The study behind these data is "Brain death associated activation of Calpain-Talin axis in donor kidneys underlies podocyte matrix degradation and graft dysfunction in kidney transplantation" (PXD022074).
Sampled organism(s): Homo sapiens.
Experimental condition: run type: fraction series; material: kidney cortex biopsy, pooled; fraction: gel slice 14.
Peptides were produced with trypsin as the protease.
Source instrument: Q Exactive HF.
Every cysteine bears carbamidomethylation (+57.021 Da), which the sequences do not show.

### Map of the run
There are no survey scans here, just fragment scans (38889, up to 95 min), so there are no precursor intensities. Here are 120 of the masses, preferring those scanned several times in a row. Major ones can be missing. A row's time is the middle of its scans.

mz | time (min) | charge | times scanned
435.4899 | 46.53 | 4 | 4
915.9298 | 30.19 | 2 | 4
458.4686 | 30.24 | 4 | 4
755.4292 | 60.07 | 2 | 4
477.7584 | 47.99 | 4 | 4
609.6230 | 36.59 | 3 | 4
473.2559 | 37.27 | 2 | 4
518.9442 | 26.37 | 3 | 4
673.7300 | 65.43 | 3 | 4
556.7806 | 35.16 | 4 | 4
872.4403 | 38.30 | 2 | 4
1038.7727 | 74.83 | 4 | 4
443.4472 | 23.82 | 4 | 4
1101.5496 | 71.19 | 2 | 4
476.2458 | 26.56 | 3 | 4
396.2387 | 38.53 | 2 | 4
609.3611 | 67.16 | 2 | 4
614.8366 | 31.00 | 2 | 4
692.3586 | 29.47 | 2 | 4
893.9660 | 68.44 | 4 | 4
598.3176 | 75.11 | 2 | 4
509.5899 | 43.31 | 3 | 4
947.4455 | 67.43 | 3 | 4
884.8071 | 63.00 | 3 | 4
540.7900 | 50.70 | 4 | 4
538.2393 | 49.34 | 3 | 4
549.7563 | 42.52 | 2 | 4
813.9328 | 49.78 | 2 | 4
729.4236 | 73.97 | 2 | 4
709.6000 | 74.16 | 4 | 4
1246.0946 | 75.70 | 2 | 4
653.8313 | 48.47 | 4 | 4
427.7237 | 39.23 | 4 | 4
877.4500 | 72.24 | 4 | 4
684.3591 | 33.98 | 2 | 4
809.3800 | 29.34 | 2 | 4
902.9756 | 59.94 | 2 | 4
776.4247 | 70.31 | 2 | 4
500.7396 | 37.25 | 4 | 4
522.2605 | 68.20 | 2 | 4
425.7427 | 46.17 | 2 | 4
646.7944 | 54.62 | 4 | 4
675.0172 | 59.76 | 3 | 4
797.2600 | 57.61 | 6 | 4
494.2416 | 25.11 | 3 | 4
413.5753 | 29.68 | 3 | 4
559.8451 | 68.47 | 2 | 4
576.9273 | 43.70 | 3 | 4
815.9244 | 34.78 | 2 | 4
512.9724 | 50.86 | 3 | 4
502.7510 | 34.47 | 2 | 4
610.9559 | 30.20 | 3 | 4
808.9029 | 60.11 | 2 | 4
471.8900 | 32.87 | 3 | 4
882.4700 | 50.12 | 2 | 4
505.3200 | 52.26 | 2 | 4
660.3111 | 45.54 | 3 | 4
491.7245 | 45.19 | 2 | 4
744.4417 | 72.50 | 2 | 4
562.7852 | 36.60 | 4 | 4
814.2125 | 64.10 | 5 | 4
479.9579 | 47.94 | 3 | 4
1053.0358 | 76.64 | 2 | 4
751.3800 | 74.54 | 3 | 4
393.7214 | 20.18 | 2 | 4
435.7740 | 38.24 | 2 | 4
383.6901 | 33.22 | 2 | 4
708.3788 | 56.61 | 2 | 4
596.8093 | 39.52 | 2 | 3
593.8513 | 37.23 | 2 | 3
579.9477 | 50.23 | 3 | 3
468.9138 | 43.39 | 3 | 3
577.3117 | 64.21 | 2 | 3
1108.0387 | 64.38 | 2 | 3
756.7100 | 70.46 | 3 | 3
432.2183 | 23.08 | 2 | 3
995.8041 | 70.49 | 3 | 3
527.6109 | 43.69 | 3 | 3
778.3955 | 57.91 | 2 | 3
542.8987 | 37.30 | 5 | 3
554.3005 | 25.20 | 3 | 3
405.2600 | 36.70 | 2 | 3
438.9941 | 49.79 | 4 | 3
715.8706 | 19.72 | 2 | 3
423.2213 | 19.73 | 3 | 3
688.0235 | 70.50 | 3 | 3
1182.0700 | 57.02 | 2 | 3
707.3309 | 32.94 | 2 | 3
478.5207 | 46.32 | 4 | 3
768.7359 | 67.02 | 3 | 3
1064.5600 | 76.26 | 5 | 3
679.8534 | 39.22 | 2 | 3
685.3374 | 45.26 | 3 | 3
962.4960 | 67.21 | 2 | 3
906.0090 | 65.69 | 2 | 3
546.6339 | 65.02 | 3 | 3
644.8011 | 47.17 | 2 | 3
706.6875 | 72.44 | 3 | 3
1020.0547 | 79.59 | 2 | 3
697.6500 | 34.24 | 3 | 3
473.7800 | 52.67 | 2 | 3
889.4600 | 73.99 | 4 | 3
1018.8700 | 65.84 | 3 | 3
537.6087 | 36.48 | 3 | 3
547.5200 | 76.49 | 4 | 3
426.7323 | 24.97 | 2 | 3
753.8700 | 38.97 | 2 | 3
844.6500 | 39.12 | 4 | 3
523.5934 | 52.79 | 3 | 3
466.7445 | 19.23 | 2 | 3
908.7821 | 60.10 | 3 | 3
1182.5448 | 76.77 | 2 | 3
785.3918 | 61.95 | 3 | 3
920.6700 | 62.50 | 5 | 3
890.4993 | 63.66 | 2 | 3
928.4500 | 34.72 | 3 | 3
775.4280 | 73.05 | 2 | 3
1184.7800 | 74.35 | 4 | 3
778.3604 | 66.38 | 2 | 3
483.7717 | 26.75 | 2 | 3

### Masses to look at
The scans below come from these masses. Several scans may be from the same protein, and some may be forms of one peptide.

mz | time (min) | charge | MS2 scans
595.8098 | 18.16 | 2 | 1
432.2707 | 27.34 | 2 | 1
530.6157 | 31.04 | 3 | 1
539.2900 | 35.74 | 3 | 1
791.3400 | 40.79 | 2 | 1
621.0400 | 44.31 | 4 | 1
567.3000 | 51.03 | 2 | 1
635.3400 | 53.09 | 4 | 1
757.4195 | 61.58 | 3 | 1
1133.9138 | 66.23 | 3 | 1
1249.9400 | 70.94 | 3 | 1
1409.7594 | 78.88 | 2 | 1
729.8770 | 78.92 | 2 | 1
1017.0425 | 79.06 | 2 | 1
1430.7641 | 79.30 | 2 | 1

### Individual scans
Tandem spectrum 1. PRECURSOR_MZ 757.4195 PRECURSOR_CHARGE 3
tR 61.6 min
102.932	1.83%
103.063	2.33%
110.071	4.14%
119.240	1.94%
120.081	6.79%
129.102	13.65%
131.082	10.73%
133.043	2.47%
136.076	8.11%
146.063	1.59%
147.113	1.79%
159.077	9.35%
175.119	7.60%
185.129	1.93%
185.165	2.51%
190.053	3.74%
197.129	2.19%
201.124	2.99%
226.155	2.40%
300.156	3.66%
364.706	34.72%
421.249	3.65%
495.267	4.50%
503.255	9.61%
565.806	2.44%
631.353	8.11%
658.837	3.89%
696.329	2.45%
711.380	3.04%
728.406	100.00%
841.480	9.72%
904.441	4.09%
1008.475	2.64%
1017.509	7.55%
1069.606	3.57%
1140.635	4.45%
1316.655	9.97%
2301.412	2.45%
Likeliest peptide: FLSDAEIIQLVNAKHIPAYK [45%]
From: 3-hydroxy-3-methylglutaryl-coenzyme A reductase (HMGCR, P04035), if the peptide is right
Fragment annotation: imm. H (110.071), imm. F (120.081), y1-18 (129.102), imm. Y (136.076), y1 (147.113), int(LS) (201.124), y6^2+ (364.706), y6-17 (711.380), y6 (728.406), b9 (1017.509), y10 (1140.635)

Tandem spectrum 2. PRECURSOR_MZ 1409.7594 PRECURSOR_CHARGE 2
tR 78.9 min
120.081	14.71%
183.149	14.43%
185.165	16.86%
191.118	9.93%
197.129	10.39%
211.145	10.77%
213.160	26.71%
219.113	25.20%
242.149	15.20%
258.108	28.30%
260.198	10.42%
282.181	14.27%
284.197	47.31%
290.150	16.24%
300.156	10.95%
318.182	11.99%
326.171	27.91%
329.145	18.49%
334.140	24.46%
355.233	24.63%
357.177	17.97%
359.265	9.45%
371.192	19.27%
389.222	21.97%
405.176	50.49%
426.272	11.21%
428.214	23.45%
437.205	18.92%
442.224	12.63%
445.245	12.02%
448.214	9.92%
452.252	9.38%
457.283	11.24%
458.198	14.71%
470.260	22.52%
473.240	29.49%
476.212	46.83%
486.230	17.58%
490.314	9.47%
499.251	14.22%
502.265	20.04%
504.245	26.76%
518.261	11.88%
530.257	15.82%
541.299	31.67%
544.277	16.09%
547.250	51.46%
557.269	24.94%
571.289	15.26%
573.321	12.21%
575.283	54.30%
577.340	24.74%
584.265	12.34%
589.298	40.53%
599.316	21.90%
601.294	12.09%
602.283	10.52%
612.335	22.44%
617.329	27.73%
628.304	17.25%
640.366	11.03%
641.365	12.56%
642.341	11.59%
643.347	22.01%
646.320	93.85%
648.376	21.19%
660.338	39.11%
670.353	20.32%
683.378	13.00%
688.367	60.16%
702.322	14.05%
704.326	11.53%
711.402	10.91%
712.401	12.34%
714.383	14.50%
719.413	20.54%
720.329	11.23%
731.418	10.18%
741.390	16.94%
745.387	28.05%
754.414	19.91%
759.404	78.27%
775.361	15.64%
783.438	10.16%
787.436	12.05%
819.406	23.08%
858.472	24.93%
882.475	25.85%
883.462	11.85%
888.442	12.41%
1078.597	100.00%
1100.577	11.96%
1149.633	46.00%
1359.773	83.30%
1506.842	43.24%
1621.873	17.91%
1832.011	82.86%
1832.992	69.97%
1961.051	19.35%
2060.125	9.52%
Likeliest peptide: IVAFADAAVEPIDFPIAPVYAASMVLK [99%]
From: Acetyl-CoA acetyltransferase, mitochondrial (ACAT1, P24752)
Fragment annotation: imm. F (120.081), a2 (185.165), b2 (213.160), int(AAV) (242.149), int(ADA) (258.108), y2 (260.198), int(PIA) (282.181), b3 (284.197), int(AFA) (290.150), int(AVE) (300.156), int(VAF) (318.182), int(VEP) (326.171), int(ADAA) (329.145), int(FAD) (334.140), int(DAAV) (357.177), y3 (359.265), int(AAVE) (371.192), int(VAFA) (389.222), int(AFAD) (405.176), int(PIDF) (473.240), int(PVYAA) (502.265), y5 (577.340), int(PVYAAS) (589.298), b6-18 (599.316), b6 (617.329), int(PIAPVY) (641.365), y6 (648.376), b7-18 (670.353), int(PIDFPI) (683.378), b7 (688.367), y7 (719.413), b8-18 (741.390), b8 (759.404), b9 (858.472), y8 (882.475), y10 (1078.597), y11 (1149.633), y13 (1359.773), y14 (1506.842), y15 (1621.873), y17 (1832.011), y18 (1961.051), y19 (2060.125)

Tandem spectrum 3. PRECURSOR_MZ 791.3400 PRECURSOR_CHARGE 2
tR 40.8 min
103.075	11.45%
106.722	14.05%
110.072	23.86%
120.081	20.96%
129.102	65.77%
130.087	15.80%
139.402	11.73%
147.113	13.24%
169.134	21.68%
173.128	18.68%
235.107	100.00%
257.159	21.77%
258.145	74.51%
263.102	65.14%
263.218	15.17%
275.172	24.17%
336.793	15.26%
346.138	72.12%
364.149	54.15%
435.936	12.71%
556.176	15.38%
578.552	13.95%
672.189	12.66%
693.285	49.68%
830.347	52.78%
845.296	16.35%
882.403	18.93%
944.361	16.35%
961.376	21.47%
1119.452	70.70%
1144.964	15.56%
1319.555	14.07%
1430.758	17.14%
Likeliest peptide: DFTVSAMHGDMDQK [99%]
From: Eukaryotic initiation factor 4A-I (EIF4A1, P60842)
Fragment annotation: imm. H (110.072), imm. F (120.081), y1-18 (129.102), y1-17 (130.087), y1 (147.113), a2 (235.107), y2-18 (257.159), y2-17 (258.145), b2 (263.102), y2 (275.172), b3-18 (346.138), b3 (364.149), y6 (693.285), y7 (830.347), y8-17 (944.361), y8 (961.376), y10 (1119.452), y12 (1319.555)

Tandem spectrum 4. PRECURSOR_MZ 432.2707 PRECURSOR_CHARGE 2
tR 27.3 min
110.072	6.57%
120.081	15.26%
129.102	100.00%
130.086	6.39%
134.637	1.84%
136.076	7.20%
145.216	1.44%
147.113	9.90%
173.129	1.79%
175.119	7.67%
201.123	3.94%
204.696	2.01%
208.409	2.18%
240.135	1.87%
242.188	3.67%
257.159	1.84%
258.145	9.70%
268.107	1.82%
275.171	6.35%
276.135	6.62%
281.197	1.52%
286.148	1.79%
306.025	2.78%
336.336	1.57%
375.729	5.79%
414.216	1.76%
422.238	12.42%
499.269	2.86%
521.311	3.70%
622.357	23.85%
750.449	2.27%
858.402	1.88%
Likeliest peptide: LKTVFQK [99%]
From: Acetyl-CoA acetyltransferase, mitochondrial (ACAT1, P24752)
Fragment annotation: imm. F (120.081), y1-18 (129.102), y1-17 (130.086), y1 (147.113), b2 (242.188), y2-18 (257.159), y2-17 (258.145), y2 (275.171), y6^2+ (375.729), y3 (422.238), y4 (521.311), y5 (622.357), y6 (750.449)

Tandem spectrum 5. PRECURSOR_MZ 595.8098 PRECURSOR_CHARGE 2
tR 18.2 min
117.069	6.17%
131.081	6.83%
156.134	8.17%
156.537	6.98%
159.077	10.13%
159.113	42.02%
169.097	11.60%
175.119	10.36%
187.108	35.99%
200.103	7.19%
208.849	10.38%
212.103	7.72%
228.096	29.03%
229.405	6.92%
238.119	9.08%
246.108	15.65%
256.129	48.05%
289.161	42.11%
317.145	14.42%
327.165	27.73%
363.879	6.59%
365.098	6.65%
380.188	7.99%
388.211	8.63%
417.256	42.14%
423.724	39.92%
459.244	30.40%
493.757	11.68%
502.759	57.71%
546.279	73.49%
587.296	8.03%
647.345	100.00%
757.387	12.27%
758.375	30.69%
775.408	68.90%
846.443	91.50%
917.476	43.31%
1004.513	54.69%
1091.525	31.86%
Likeliest peptide: VSSAAQTEKGGR [99%]
From: Glutaryl-CoA dehydrogenase, mitochondrial (GCDH, Q92947)
Fragment annotation: int(SA-28) (131.081), int(SA) (159.077), a2 (159.113), b2-18 (169.097), y1 (175.119), b2 (187.108), int(AQ) (200.103), int(SSA-18) (228.096), int(SSA) (246.108), b3-18 (256.129), y3 (289.161), int(SSAA) (317.145), b4-18 (327.165), y7^2+ (388.211), y4 (417.256), y8^2+ (423.724), y9^2+ (459.244), y10-18^2+ (493.757), y10^2+ (502.759), y11^2+ (546.279), precursor-17^2+ (587.296), y6 (647.345), y7-18 (757.387), y7-17 (758.375), y7 (775.408), y8 (846.443), y9 (917.476), y10 (1004.513), y11 (1091.525)

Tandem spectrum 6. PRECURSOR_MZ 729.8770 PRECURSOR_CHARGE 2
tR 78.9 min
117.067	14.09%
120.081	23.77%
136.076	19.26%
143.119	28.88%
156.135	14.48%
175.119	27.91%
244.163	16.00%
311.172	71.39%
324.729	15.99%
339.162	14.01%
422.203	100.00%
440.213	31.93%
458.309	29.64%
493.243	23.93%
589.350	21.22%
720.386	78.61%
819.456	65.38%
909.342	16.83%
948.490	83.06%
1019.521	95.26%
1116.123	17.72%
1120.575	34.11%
Likeliest peptide: (-17.03)-QGGITAEVMMGILR [99%]
From: Secernin-2 (SCRN2, Q96FV2)
Fragment annotation: y1 (175.119), a4 (311.172), b4 (339.162), b5-18 (422.203), b5 (440.213), y4 (458.309), b6-18 (493.243), y5 (589.350), y6 (720.386), y7 (819.456), y8 (948.490), y9 (1019.521), y10 (1120.575)

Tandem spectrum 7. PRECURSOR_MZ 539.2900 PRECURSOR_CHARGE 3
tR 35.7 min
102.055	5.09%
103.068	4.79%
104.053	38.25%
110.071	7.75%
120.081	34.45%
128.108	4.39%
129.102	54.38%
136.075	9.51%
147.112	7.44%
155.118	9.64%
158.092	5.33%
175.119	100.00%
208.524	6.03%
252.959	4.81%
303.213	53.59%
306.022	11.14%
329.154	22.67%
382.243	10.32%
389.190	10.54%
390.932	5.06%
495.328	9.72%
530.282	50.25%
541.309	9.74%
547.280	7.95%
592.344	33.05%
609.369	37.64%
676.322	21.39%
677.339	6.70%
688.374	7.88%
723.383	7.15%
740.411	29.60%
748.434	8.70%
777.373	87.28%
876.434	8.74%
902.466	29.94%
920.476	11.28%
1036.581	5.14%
Likeliest peptide: (+26.02)-KGVAINMVTEEDKR [50%]
From: Eukaryotic initiation factor 4A-I (EIF4A1, P60842), if the peptide is right
Fragment annotation: imm. E (102.055), imm. M (104.053), b1 (155.118), y1-17 (158.092), y1 (175.119), y2 (303.213), b4 (382.243), y6^2+ (389.190), b5 (495.328), y4 (547.280), b6-17 (592.344), b6 (609.369), y5 (676.322), b7-17 (723.383), b7 (740.411), y6 (777.373), y7 (876.434)

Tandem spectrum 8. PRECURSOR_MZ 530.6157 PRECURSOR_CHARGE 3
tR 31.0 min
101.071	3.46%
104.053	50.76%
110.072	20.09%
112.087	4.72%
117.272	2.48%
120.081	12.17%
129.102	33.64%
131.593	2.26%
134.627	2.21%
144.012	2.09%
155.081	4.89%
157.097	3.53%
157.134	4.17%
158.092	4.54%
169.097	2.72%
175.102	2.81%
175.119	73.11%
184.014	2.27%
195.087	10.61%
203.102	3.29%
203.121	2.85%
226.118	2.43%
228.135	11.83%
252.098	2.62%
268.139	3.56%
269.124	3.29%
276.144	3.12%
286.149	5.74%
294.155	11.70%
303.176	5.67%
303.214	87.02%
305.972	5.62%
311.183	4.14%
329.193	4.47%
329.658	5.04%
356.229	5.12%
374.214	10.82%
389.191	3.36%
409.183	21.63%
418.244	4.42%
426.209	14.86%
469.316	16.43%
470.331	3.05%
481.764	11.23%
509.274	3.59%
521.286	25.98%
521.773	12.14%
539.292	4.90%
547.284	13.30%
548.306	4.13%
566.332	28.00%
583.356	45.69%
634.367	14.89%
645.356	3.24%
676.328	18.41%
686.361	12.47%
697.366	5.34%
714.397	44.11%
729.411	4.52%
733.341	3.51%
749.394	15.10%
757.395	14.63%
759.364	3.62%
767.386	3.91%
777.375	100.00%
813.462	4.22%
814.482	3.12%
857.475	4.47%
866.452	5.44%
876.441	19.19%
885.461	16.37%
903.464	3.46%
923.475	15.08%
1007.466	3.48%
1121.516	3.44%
Likeliest peptide: KGVAINMVTEEDKR [99%]
From: Eukaryotic initiation factor 4A-I (EIF4A1, P60842)
Fragment annotation: imm. M (104.053), imm. R-17 (112.087), int(GV-28) (129.102), int(GV) (157.097), y1-17 (158.092), b2-17 (169.097), y1 (175.119), int(IN) (228.135), y2 (303.214), y5-18^2+ (329.658), b4 (356.229), y6^2+ (389.191), y3 (418.244), b5 (469.316), y4 (547.284), b6-17 (566.332), b6 (583.356), y5 (676.328), b7-17 (697.366), b7 (714.397), y6-18 (759.364), y6 (777.375), b8 (813.462), y7 (876.441), y9 (1121.516)

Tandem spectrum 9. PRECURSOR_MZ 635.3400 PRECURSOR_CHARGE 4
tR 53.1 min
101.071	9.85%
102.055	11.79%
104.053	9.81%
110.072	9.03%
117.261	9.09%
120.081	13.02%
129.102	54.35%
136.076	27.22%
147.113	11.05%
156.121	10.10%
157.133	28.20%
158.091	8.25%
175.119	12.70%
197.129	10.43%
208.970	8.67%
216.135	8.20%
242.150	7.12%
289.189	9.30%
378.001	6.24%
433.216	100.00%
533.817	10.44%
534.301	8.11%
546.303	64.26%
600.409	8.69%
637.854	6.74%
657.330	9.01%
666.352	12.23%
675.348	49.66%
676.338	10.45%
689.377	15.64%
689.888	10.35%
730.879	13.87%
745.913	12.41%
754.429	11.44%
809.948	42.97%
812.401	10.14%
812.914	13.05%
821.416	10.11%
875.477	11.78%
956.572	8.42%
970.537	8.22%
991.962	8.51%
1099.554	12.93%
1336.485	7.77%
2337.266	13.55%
Likeliest peptide: ISKIENLSNLHQLQMLELGSNR as its M+1 isotope [90%]
From: Protein phosphatase 1 regulatory subunit 7 (PPP1R7, Q15435)
Fragment annotation: imm. Q (101.071), imm. E (102.055), imm. M (104.053), imm. H (110.072), y1-17 (158.091), y1 (175.119), int(SK) (216.135), int(QL) (242.150), y4 (433.216), y5 (546.303), y6-18 (657.330), y6 (675.348), b12^2+ (689.377), b13^2+ (745.913), b14^2+ (809.948), b15^2+ (875.477), y20 (2337.266)

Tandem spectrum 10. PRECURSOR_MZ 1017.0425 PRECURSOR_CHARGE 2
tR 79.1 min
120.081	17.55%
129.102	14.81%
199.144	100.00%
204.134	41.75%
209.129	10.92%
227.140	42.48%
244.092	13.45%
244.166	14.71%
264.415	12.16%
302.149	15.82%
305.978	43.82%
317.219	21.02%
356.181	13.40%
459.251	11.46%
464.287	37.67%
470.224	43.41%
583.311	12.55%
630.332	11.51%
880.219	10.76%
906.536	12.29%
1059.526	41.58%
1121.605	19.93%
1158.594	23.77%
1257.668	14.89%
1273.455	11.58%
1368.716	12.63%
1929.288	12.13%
Likeliest peptide: (+42.01)-AIENIDTLTNLESLFLGK [90%]
From: Protein phosphatase 1 regulatory subunit 7 (PPP1R7, Q15435)
Fragment annotation: imm. F (120.081), y1-18 (129.102), a2 (199.144), y2 (204.134), b2-18 (209.129), b2 (227.140), int(EN) (244.092), y3 (317.219), b3 (356.181), y4 (464.287), b4 (470.224), b5 (583.311), y8 (906.536), y10 (1121.605)

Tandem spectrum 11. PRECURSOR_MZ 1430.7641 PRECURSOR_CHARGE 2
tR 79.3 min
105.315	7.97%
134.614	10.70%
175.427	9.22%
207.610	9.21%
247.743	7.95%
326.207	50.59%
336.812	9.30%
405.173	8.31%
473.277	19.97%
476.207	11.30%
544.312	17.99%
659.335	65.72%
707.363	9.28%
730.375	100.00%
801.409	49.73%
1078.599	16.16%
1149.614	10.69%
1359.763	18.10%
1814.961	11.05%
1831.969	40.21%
Likeliest peptide: (+42.01)-IVAFADAAVEPIDFPIAPVYAASMVLK [40%]
From: Acetyl-CoA acetyltransferase, mitochondrial (ACAT1, P24752), if the peptide is right
Fragment annotation: b3 (326.207), int(AFAD) (405.173), b4 (473.277), b5 (544.312), b6 (659.335), b7 (730.375), b8 (801.409), y10 (1078.599), y11 (1149.614), y13 (1359.763), y17-17 (1814.961), y17 (1831.969)

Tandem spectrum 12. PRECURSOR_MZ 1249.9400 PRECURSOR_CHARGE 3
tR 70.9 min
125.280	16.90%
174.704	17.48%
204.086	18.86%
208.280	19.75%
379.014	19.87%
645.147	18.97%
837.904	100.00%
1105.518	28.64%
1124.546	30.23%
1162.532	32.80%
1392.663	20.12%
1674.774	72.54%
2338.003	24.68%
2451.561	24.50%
Likeliest peptide: ASATGMIIM(+15.99)DGVEVPEENVLPGASSLGGPFGCLNNAR as its M+1 isotope [30%]; ASATGM(+15.99)IIMDGVEVPEENVLPGASSLGGPFGCLNNAR as its M+1 isotope [25%]
From: Glutaryl-CoA dehydrogenase, mitochondrial (GCDH, Q92947), if the peptide is right
Fragment annotation, taking the likeliest candidate: y17^2+ (837.904), y10 (1105.518), y11 (1162.532), y17 (1674.774)

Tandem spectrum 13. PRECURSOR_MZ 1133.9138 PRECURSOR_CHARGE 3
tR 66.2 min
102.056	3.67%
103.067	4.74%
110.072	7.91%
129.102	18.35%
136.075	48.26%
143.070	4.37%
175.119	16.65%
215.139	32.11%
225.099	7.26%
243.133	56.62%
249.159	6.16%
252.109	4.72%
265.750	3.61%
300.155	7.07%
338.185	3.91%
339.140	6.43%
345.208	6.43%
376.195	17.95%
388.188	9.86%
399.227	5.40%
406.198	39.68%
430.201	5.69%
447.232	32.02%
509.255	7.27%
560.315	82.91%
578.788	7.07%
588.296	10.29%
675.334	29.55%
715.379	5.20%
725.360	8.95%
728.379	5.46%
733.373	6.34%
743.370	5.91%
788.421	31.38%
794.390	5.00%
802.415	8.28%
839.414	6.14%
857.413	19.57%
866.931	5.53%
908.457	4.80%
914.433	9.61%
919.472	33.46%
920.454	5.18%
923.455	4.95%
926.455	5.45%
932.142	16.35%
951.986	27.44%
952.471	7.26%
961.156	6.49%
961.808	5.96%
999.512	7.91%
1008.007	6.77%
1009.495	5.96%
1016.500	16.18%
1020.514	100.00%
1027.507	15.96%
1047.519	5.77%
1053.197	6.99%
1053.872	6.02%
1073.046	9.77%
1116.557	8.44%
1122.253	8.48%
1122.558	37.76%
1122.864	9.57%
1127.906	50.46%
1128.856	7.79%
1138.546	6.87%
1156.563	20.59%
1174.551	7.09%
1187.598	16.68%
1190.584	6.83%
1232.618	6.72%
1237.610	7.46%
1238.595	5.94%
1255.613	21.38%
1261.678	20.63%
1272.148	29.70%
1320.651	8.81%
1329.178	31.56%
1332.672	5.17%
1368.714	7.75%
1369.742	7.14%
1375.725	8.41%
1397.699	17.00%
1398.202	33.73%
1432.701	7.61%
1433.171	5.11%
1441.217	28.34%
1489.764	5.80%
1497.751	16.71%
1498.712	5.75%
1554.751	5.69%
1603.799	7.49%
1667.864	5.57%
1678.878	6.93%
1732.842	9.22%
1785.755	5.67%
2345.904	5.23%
Likeliest peptide: ELYLSHNGIEVIEGLENNNKLTMLDIASNR [99%]
From: Protein phosphatase 1 regulatory subunit 7 (PPP1R7, Q15435)
Fragment annotation: a1 (102.056), imm. H (110.072), imm. Y (136.075), y1 (175.119), a2 (215.139), int(SH) (225.099), b2 (243.133), int(HN) (252.109), int(GIE) (300.155), int(SHN) (339.140), y3 (376.195), b3-18 (388.188), b3 (406.198), y4-17 (430.201), y4 (447.232), y5 (560.315), b10^2+ (578.788), b5-18 (588.296), y6 (675.334), a6 (715.379), b6-18 (725.360), b6 (743.370), y7 (788.421), y14^2+ (802.415), b7-18 (839.414), b7 (857.413), y15^2+ (866.931), b8 (914.433), y8 (919.472), y17^2+ (951.986), y18-17^2+ (1008.007), b9-18 (1009.495), y18^2+ (1016.500), y9 (1020.514), b9 (1027.507), y28^3+ (1053.197), y19^2+ (1073.046), y10-17 (1116.557), precursor-18^3+ (1127.906), b10-18 (1138.546), b10 (1156.563), b22-17^2+ (1232.618), b11-18 (1237.610), b11-17 (1238.595), b11 (1255.613), y11 (1261.678), y23^2+ (1272.148), y24-17^2+ (1320.651), y24^2+ (1329.178), b12 (1368.714), y12 (1375.725), y25^2+ (1397.699), y25^2+ isotope (1398.202), y26-17^2+ (1432.701), y26^2+ (1441.217), y13 (1489.764), b13 (1497.751), b14 (1554.751), y14 (1603.799), b15 (1667.864), y15 (1732.842)

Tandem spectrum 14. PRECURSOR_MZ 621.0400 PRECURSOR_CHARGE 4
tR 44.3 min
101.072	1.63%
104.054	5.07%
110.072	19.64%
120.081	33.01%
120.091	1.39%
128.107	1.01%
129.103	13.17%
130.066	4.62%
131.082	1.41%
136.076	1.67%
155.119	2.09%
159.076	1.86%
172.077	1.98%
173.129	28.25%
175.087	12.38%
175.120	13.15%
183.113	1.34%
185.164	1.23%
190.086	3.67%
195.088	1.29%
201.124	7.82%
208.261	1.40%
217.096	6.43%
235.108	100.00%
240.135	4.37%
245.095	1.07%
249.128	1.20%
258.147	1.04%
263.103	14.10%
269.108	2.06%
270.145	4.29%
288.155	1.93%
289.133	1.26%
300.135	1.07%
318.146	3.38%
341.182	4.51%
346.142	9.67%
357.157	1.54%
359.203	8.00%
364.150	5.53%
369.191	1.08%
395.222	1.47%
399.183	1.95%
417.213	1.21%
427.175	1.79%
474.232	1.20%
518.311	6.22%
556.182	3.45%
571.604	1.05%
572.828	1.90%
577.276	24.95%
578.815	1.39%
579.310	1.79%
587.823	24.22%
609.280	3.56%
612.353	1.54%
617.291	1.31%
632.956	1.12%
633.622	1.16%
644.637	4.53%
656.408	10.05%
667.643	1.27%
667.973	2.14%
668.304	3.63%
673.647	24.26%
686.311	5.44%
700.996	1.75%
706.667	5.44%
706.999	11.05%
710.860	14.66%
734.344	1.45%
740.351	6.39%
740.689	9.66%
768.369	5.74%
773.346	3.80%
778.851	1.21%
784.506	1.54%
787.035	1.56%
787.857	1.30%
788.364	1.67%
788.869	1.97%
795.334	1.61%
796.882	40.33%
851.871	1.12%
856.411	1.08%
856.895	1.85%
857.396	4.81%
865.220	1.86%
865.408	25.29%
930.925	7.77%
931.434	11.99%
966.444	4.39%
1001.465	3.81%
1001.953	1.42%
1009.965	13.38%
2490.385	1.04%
Likeliest peptide: DFTVSAMHGDMDQKERDVIMR [99%]
From: Eukaryotic initiation factor 4A-I (EIF4A1, P60842)
Fragment annotation: imm. Q (101.072), imm. M (104.054), imm. H (110.072), imm. F (120.081), int(SA-28) (131.082), int(SA) (159.076), int(TV-28) (173.129), y1 (175.120), int(TV-18) (183.113), int(HG) (195.088), int(TV) (201.124), a2 (235.108), int(KE-18) (240.135), b2-18 (245.095), int(KE) (258.147), b2 (263.103), int(MH) (269.108), int(TVS-18) (270.145), int(TVS) (288.155), y2-17 (289.133), b3-18 (346.142), b3 (364.150), y6^2+ (395.222), int(SAMH) (427.175), y4 (518.311), y14^3+ (577.276), y9-18^2+ (578.815), y9-17^2+ (579.310), y9^2+ (587.823), y16^3+ (644.637), y17^3+ (673.647), y18^3+ (706.667), y18^3+ isotope (706.999), y11^2+ (710.860), y19^3+ (740.351), y19^3+ isotope (740.689), y12^2+ (768.369), y13-17^2+ (788.364), y13-17^2+ isotope (788.869), y13^2+ (796.882), y14-18^2+ (856.411), y14-17^2+ (856.895), y14^2+ (865.408), y15^2+ (930.925), y15^2+ isotope (931.434), y16^2+ (966.444), y17^2+ (1009.965)

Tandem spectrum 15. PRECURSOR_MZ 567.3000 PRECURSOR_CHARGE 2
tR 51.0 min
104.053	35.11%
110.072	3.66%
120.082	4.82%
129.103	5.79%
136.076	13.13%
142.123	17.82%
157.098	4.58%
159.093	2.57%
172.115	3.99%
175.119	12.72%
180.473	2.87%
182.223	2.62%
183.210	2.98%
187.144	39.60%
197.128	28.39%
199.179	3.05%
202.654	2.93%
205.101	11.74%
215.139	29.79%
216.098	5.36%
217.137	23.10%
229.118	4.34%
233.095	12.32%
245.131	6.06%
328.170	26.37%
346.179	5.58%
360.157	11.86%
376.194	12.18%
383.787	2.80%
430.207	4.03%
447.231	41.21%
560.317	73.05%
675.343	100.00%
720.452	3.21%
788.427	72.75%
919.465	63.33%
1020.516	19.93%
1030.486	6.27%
Against scan 13, the neutral mass is about 2266.13 Da lighter. The peaks in common include scan 13's y1, y3, y4, y5, y6, y7, y8 and y9.
Likeliest peptide: LTMLDIASNR [90%]
From: Protein phosphatase 1 regulatory subunit 7 (PPP1R7, Q15435)
Fragment annotation: imm. M (104.053), y1 (175.119), a2 (187.144), b2-18 (197.128), int(TM-28) (205.101), b2 (215.139), int(ML-28) (217.137), int(LD) (229.118), int(TM) (233.095), int(ML) (245.131), b3-18 (328.170), b3 (346.179), int(MLD) (360.157), y3 (376.194), y4-17 (430.207), y4 (447.231), y5 (560.317), y6 (675.343), y7 (788.427), y8 (919.465), y9 (1020.516)

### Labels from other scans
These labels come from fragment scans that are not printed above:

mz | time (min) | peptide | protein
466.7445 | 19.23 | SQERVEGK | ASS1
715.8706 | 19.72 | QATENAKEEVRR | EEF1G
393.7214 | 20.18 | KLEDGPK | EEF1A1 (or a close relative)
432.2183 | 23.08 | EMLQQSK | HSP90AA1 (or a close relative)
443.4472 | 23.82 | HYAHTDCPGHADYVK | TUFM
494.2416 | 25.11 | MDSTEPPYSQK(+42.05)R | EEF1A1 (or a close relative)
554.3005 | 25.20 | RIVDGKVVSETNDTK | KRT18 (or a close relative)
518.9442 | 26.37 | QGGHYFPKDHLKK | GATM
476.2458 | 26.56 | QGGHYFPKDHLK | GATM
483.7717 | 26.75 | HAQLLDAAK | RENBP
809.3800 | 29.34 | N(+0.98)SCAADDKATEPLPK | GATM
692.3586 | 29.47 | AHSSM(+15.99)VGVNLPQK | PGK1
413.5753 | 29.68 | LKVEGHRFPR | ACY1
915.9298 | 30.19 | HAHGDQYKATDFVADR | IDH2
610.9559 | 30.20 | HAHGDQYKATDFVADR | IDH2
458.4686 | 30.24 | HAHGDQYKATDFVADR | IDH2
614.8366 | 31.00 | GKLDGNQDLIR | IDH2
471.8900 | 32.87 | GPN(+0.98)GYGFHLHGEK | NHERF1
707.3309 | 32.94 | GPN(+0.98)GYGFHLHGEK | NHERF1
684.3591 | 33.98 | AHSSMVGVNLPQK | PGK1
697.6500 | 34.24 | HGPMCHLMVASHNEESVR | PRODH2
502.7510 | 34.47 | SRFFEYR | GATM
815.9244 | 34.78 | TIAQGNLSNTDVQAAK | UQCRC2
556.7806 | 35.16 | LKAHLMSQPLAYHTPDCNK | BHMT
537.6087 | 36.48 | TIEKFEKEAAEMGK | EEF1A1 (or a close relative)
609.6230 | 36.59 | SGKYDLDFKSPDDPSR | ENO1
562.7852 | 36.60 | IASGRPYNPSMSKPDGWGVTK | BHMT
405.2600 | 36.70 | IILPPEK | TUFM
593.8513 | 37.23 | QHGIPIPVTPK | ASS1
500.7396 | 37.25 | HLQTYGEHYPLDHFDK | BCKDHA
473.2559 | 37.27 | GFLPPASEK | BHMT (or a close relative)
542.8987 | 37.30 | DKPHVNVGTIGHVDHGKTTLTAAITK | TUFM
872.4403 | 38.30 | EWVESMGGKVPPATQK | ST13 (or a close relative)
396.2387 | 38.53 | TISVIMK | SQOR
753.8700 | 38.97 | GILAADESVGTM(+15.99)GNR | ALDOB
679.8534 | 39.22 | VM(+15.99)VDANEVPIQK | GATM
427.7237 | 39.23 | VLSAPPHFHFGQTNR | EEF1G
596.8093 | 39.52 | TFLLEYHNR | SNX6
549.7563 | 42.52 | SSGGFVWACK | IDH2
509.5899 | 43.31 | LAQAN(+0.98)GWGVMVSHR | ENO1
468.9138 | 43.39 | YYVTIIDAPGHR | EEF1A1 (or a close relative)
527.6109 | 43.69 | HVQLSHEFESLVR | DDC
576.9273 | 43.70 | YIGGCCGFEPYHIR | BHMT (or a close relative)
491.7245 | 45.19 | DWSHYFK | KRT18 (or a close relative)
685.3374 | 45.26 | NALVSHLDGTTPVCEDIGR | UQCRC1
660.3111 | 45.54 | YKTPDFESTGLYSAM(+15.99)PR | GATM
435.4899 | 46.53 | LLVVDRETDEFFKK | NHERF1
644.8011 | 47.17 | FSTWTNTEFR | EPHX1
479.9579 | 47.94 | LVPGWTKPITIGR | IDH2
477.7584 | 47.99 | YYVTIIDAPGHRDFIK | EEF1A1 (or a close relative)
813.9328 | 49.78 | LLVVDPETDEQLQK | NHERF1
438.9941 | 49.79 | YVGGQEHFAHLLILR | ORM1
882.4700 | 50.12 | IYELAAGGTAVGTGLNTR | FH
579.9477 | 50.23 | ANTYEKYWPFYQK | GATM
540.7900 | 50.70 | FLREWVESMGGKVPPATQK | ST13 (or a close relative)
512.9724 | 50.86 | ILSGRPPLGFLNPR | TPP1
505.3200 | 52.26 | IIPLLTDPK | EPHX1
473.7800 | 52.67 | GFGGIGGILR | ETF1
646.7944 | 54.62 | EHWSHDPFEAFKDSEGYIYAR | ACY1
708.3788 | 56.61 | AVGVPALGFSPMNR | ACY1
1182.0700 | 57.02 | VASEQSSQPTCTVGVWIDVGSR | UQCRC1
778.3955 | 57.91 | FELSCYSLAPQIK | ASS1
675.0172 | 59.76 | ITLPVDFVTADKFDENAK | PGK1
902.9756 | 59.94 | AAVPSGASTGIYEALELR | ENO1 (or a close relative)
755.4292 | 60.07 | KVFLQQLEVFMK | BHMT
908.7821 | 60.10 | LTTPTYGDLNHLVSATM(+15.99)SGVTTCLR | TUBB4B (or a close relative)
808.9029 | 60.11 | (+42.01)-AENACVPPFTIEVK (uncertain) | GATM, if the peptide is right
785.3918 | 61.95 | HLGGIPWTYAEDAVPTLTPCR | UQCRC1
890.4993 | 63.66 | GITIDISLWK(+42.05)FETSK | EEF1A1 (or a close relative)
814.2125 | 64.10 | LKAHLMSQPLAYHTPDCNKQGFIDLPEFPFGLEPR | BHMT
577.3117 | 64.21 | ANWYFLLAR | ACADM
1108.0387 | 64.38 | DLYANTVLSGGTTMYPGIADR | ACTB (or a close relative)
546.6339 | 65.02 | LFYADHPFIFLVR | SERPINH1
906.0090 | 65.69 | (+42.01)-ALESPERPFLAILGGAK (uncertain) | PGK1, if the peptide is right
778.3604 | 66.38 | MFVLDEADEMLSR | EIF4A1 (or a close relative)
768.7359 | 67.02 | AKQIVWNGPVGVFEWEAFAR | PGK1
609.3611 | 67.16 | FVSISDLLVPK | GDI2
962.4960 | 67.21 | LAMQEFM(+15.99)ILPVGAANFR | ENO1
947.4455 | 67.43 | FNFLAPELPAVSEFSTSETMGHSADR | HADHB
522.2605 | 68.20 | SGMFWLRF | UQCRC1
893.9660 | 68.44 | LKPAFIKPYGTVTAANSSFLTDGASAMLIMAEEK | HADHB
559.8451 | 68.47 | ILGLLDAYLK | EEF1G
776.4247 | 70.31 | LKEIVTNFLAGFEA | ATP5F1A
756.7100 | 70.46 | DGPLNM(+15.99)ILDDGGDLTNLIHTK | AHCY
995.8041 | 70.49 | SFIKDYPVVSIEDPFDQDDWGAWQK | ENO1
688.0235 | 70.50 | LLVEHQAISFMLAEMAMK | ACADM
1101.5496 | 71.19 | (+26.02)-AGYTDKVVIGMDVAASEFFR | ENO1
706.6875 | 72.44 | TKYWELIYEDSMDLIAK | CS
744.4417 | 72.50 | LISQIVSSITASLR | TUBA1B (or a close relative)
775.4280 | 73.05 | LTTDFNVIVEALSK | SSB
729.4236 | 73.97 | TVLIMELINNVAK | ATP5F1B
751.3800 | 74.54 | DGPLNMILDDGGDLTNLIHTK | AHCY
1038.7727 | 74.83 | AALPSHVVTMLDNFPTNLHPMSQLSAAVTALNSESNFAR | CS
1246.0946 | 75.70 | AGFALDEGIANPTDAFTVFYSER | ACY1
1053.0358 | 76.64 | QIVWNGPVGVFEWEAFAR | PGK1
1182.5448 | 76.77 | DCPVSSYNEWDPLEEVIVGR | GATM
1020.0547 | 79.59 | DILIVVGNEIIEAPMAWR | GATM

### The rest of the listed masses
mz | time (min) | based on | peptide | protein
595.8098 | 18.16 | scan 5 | VSSAAQTEKGGR | GCDH
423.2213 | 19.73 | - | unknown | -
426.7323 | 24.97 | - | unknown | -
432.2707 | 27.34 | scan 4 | LKTVFQK | ACAT1
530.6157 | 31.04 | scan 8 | KGVAINMVTEEDKR | EIF4A1
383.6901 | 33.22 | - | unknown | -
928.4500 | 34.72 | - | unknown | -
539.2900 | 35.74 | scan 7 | (+26.02)-KGVAINMVTEEDKR (only a guess) | EIF4A1, if the peptide is right
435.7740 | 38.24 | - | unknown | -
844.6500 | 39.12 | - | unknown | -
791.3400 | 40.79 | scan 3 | DFTVSAMHGDMDQK | EIF4A1
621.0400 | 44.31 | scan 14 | DFTVSAMHGDMDQKERDVIMR | EIF4A1
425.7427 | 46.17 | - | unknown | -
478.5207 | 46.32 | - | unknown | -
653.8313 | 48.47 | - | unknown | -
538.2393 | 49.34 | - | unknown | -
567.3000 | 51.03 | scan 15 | LTMLDIASNR | PPP1R7
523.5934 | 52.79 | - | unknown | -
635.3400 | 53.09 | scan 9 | ISKIENLSNLHQLQMLELGSNR as its M+1 isotope | PPP1R7
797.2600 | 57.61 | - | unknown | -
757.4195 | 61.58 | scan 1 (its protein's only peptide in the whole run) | FLSDAEIIQLVNAKHIPAYK (only a guess) | HMGCR, if the peptide is right (rests on one peptide)
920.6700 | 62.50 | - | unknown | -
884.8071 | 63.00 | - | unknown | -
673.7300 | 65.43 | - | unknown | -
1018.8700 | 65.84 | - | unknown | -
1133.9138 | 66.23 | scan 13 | ELYLSHNGIEVIEGLENNNKLTMLDIASNR | PPP1R7
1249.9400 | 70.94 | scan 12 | ASATGMIIM(+15.99)DGVEVPEENVLPGASSLGGPFGCLNNAR as its M+1 isotope (only a guess) | GCDH, if the peptide is right
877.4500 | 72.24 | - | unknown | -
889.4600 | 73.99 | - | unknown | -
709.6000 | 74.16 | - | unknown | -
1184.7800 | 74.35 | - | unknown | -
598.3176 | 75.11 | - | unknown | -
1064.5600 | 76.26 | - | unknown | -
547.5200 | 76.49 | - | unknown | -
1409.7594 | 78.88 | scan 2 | IVAFADAAVEPIDFPIAPVYAASMVLK | ACAT1
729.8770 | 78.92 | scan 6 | (-17.03)-QGGITAEVMMGILR | SCRN2
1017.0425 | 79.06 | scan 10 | (+42.01)-AIENIDTLTNLESLFLGK | PPP1R7
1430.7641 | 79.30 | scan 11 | (+42.01)-IVAFADAAVEPIDFPIAPVYAASMVLK (only a guess) | ACAT1, if the peptide is right

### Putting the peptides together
- Scans 2 and 4: 2 peptides of Acetyl-CoA acetyltransferase, mitochondrial (ACAT1, P24752). These scans cover residues 267-273 and 312-338 of its 427 residues. Scan 11 may belong here too.
- Scans 3, 8 and 14: 3 peptides of Eukaryotic initiation factor 4A-I (EIF4A1, P60842). These scans cover residues 296-316 and 369-382 of its 406 residues. Scan 7 may belong here too.
- Scans 9, 10, 13 and 15: 4 peptides of Protein phosphatase 1 regulatory subunit 7 (PPP1R7, Q15435). These scans cover residues 176-197, 200-217 and 256-285 of its 360 residues.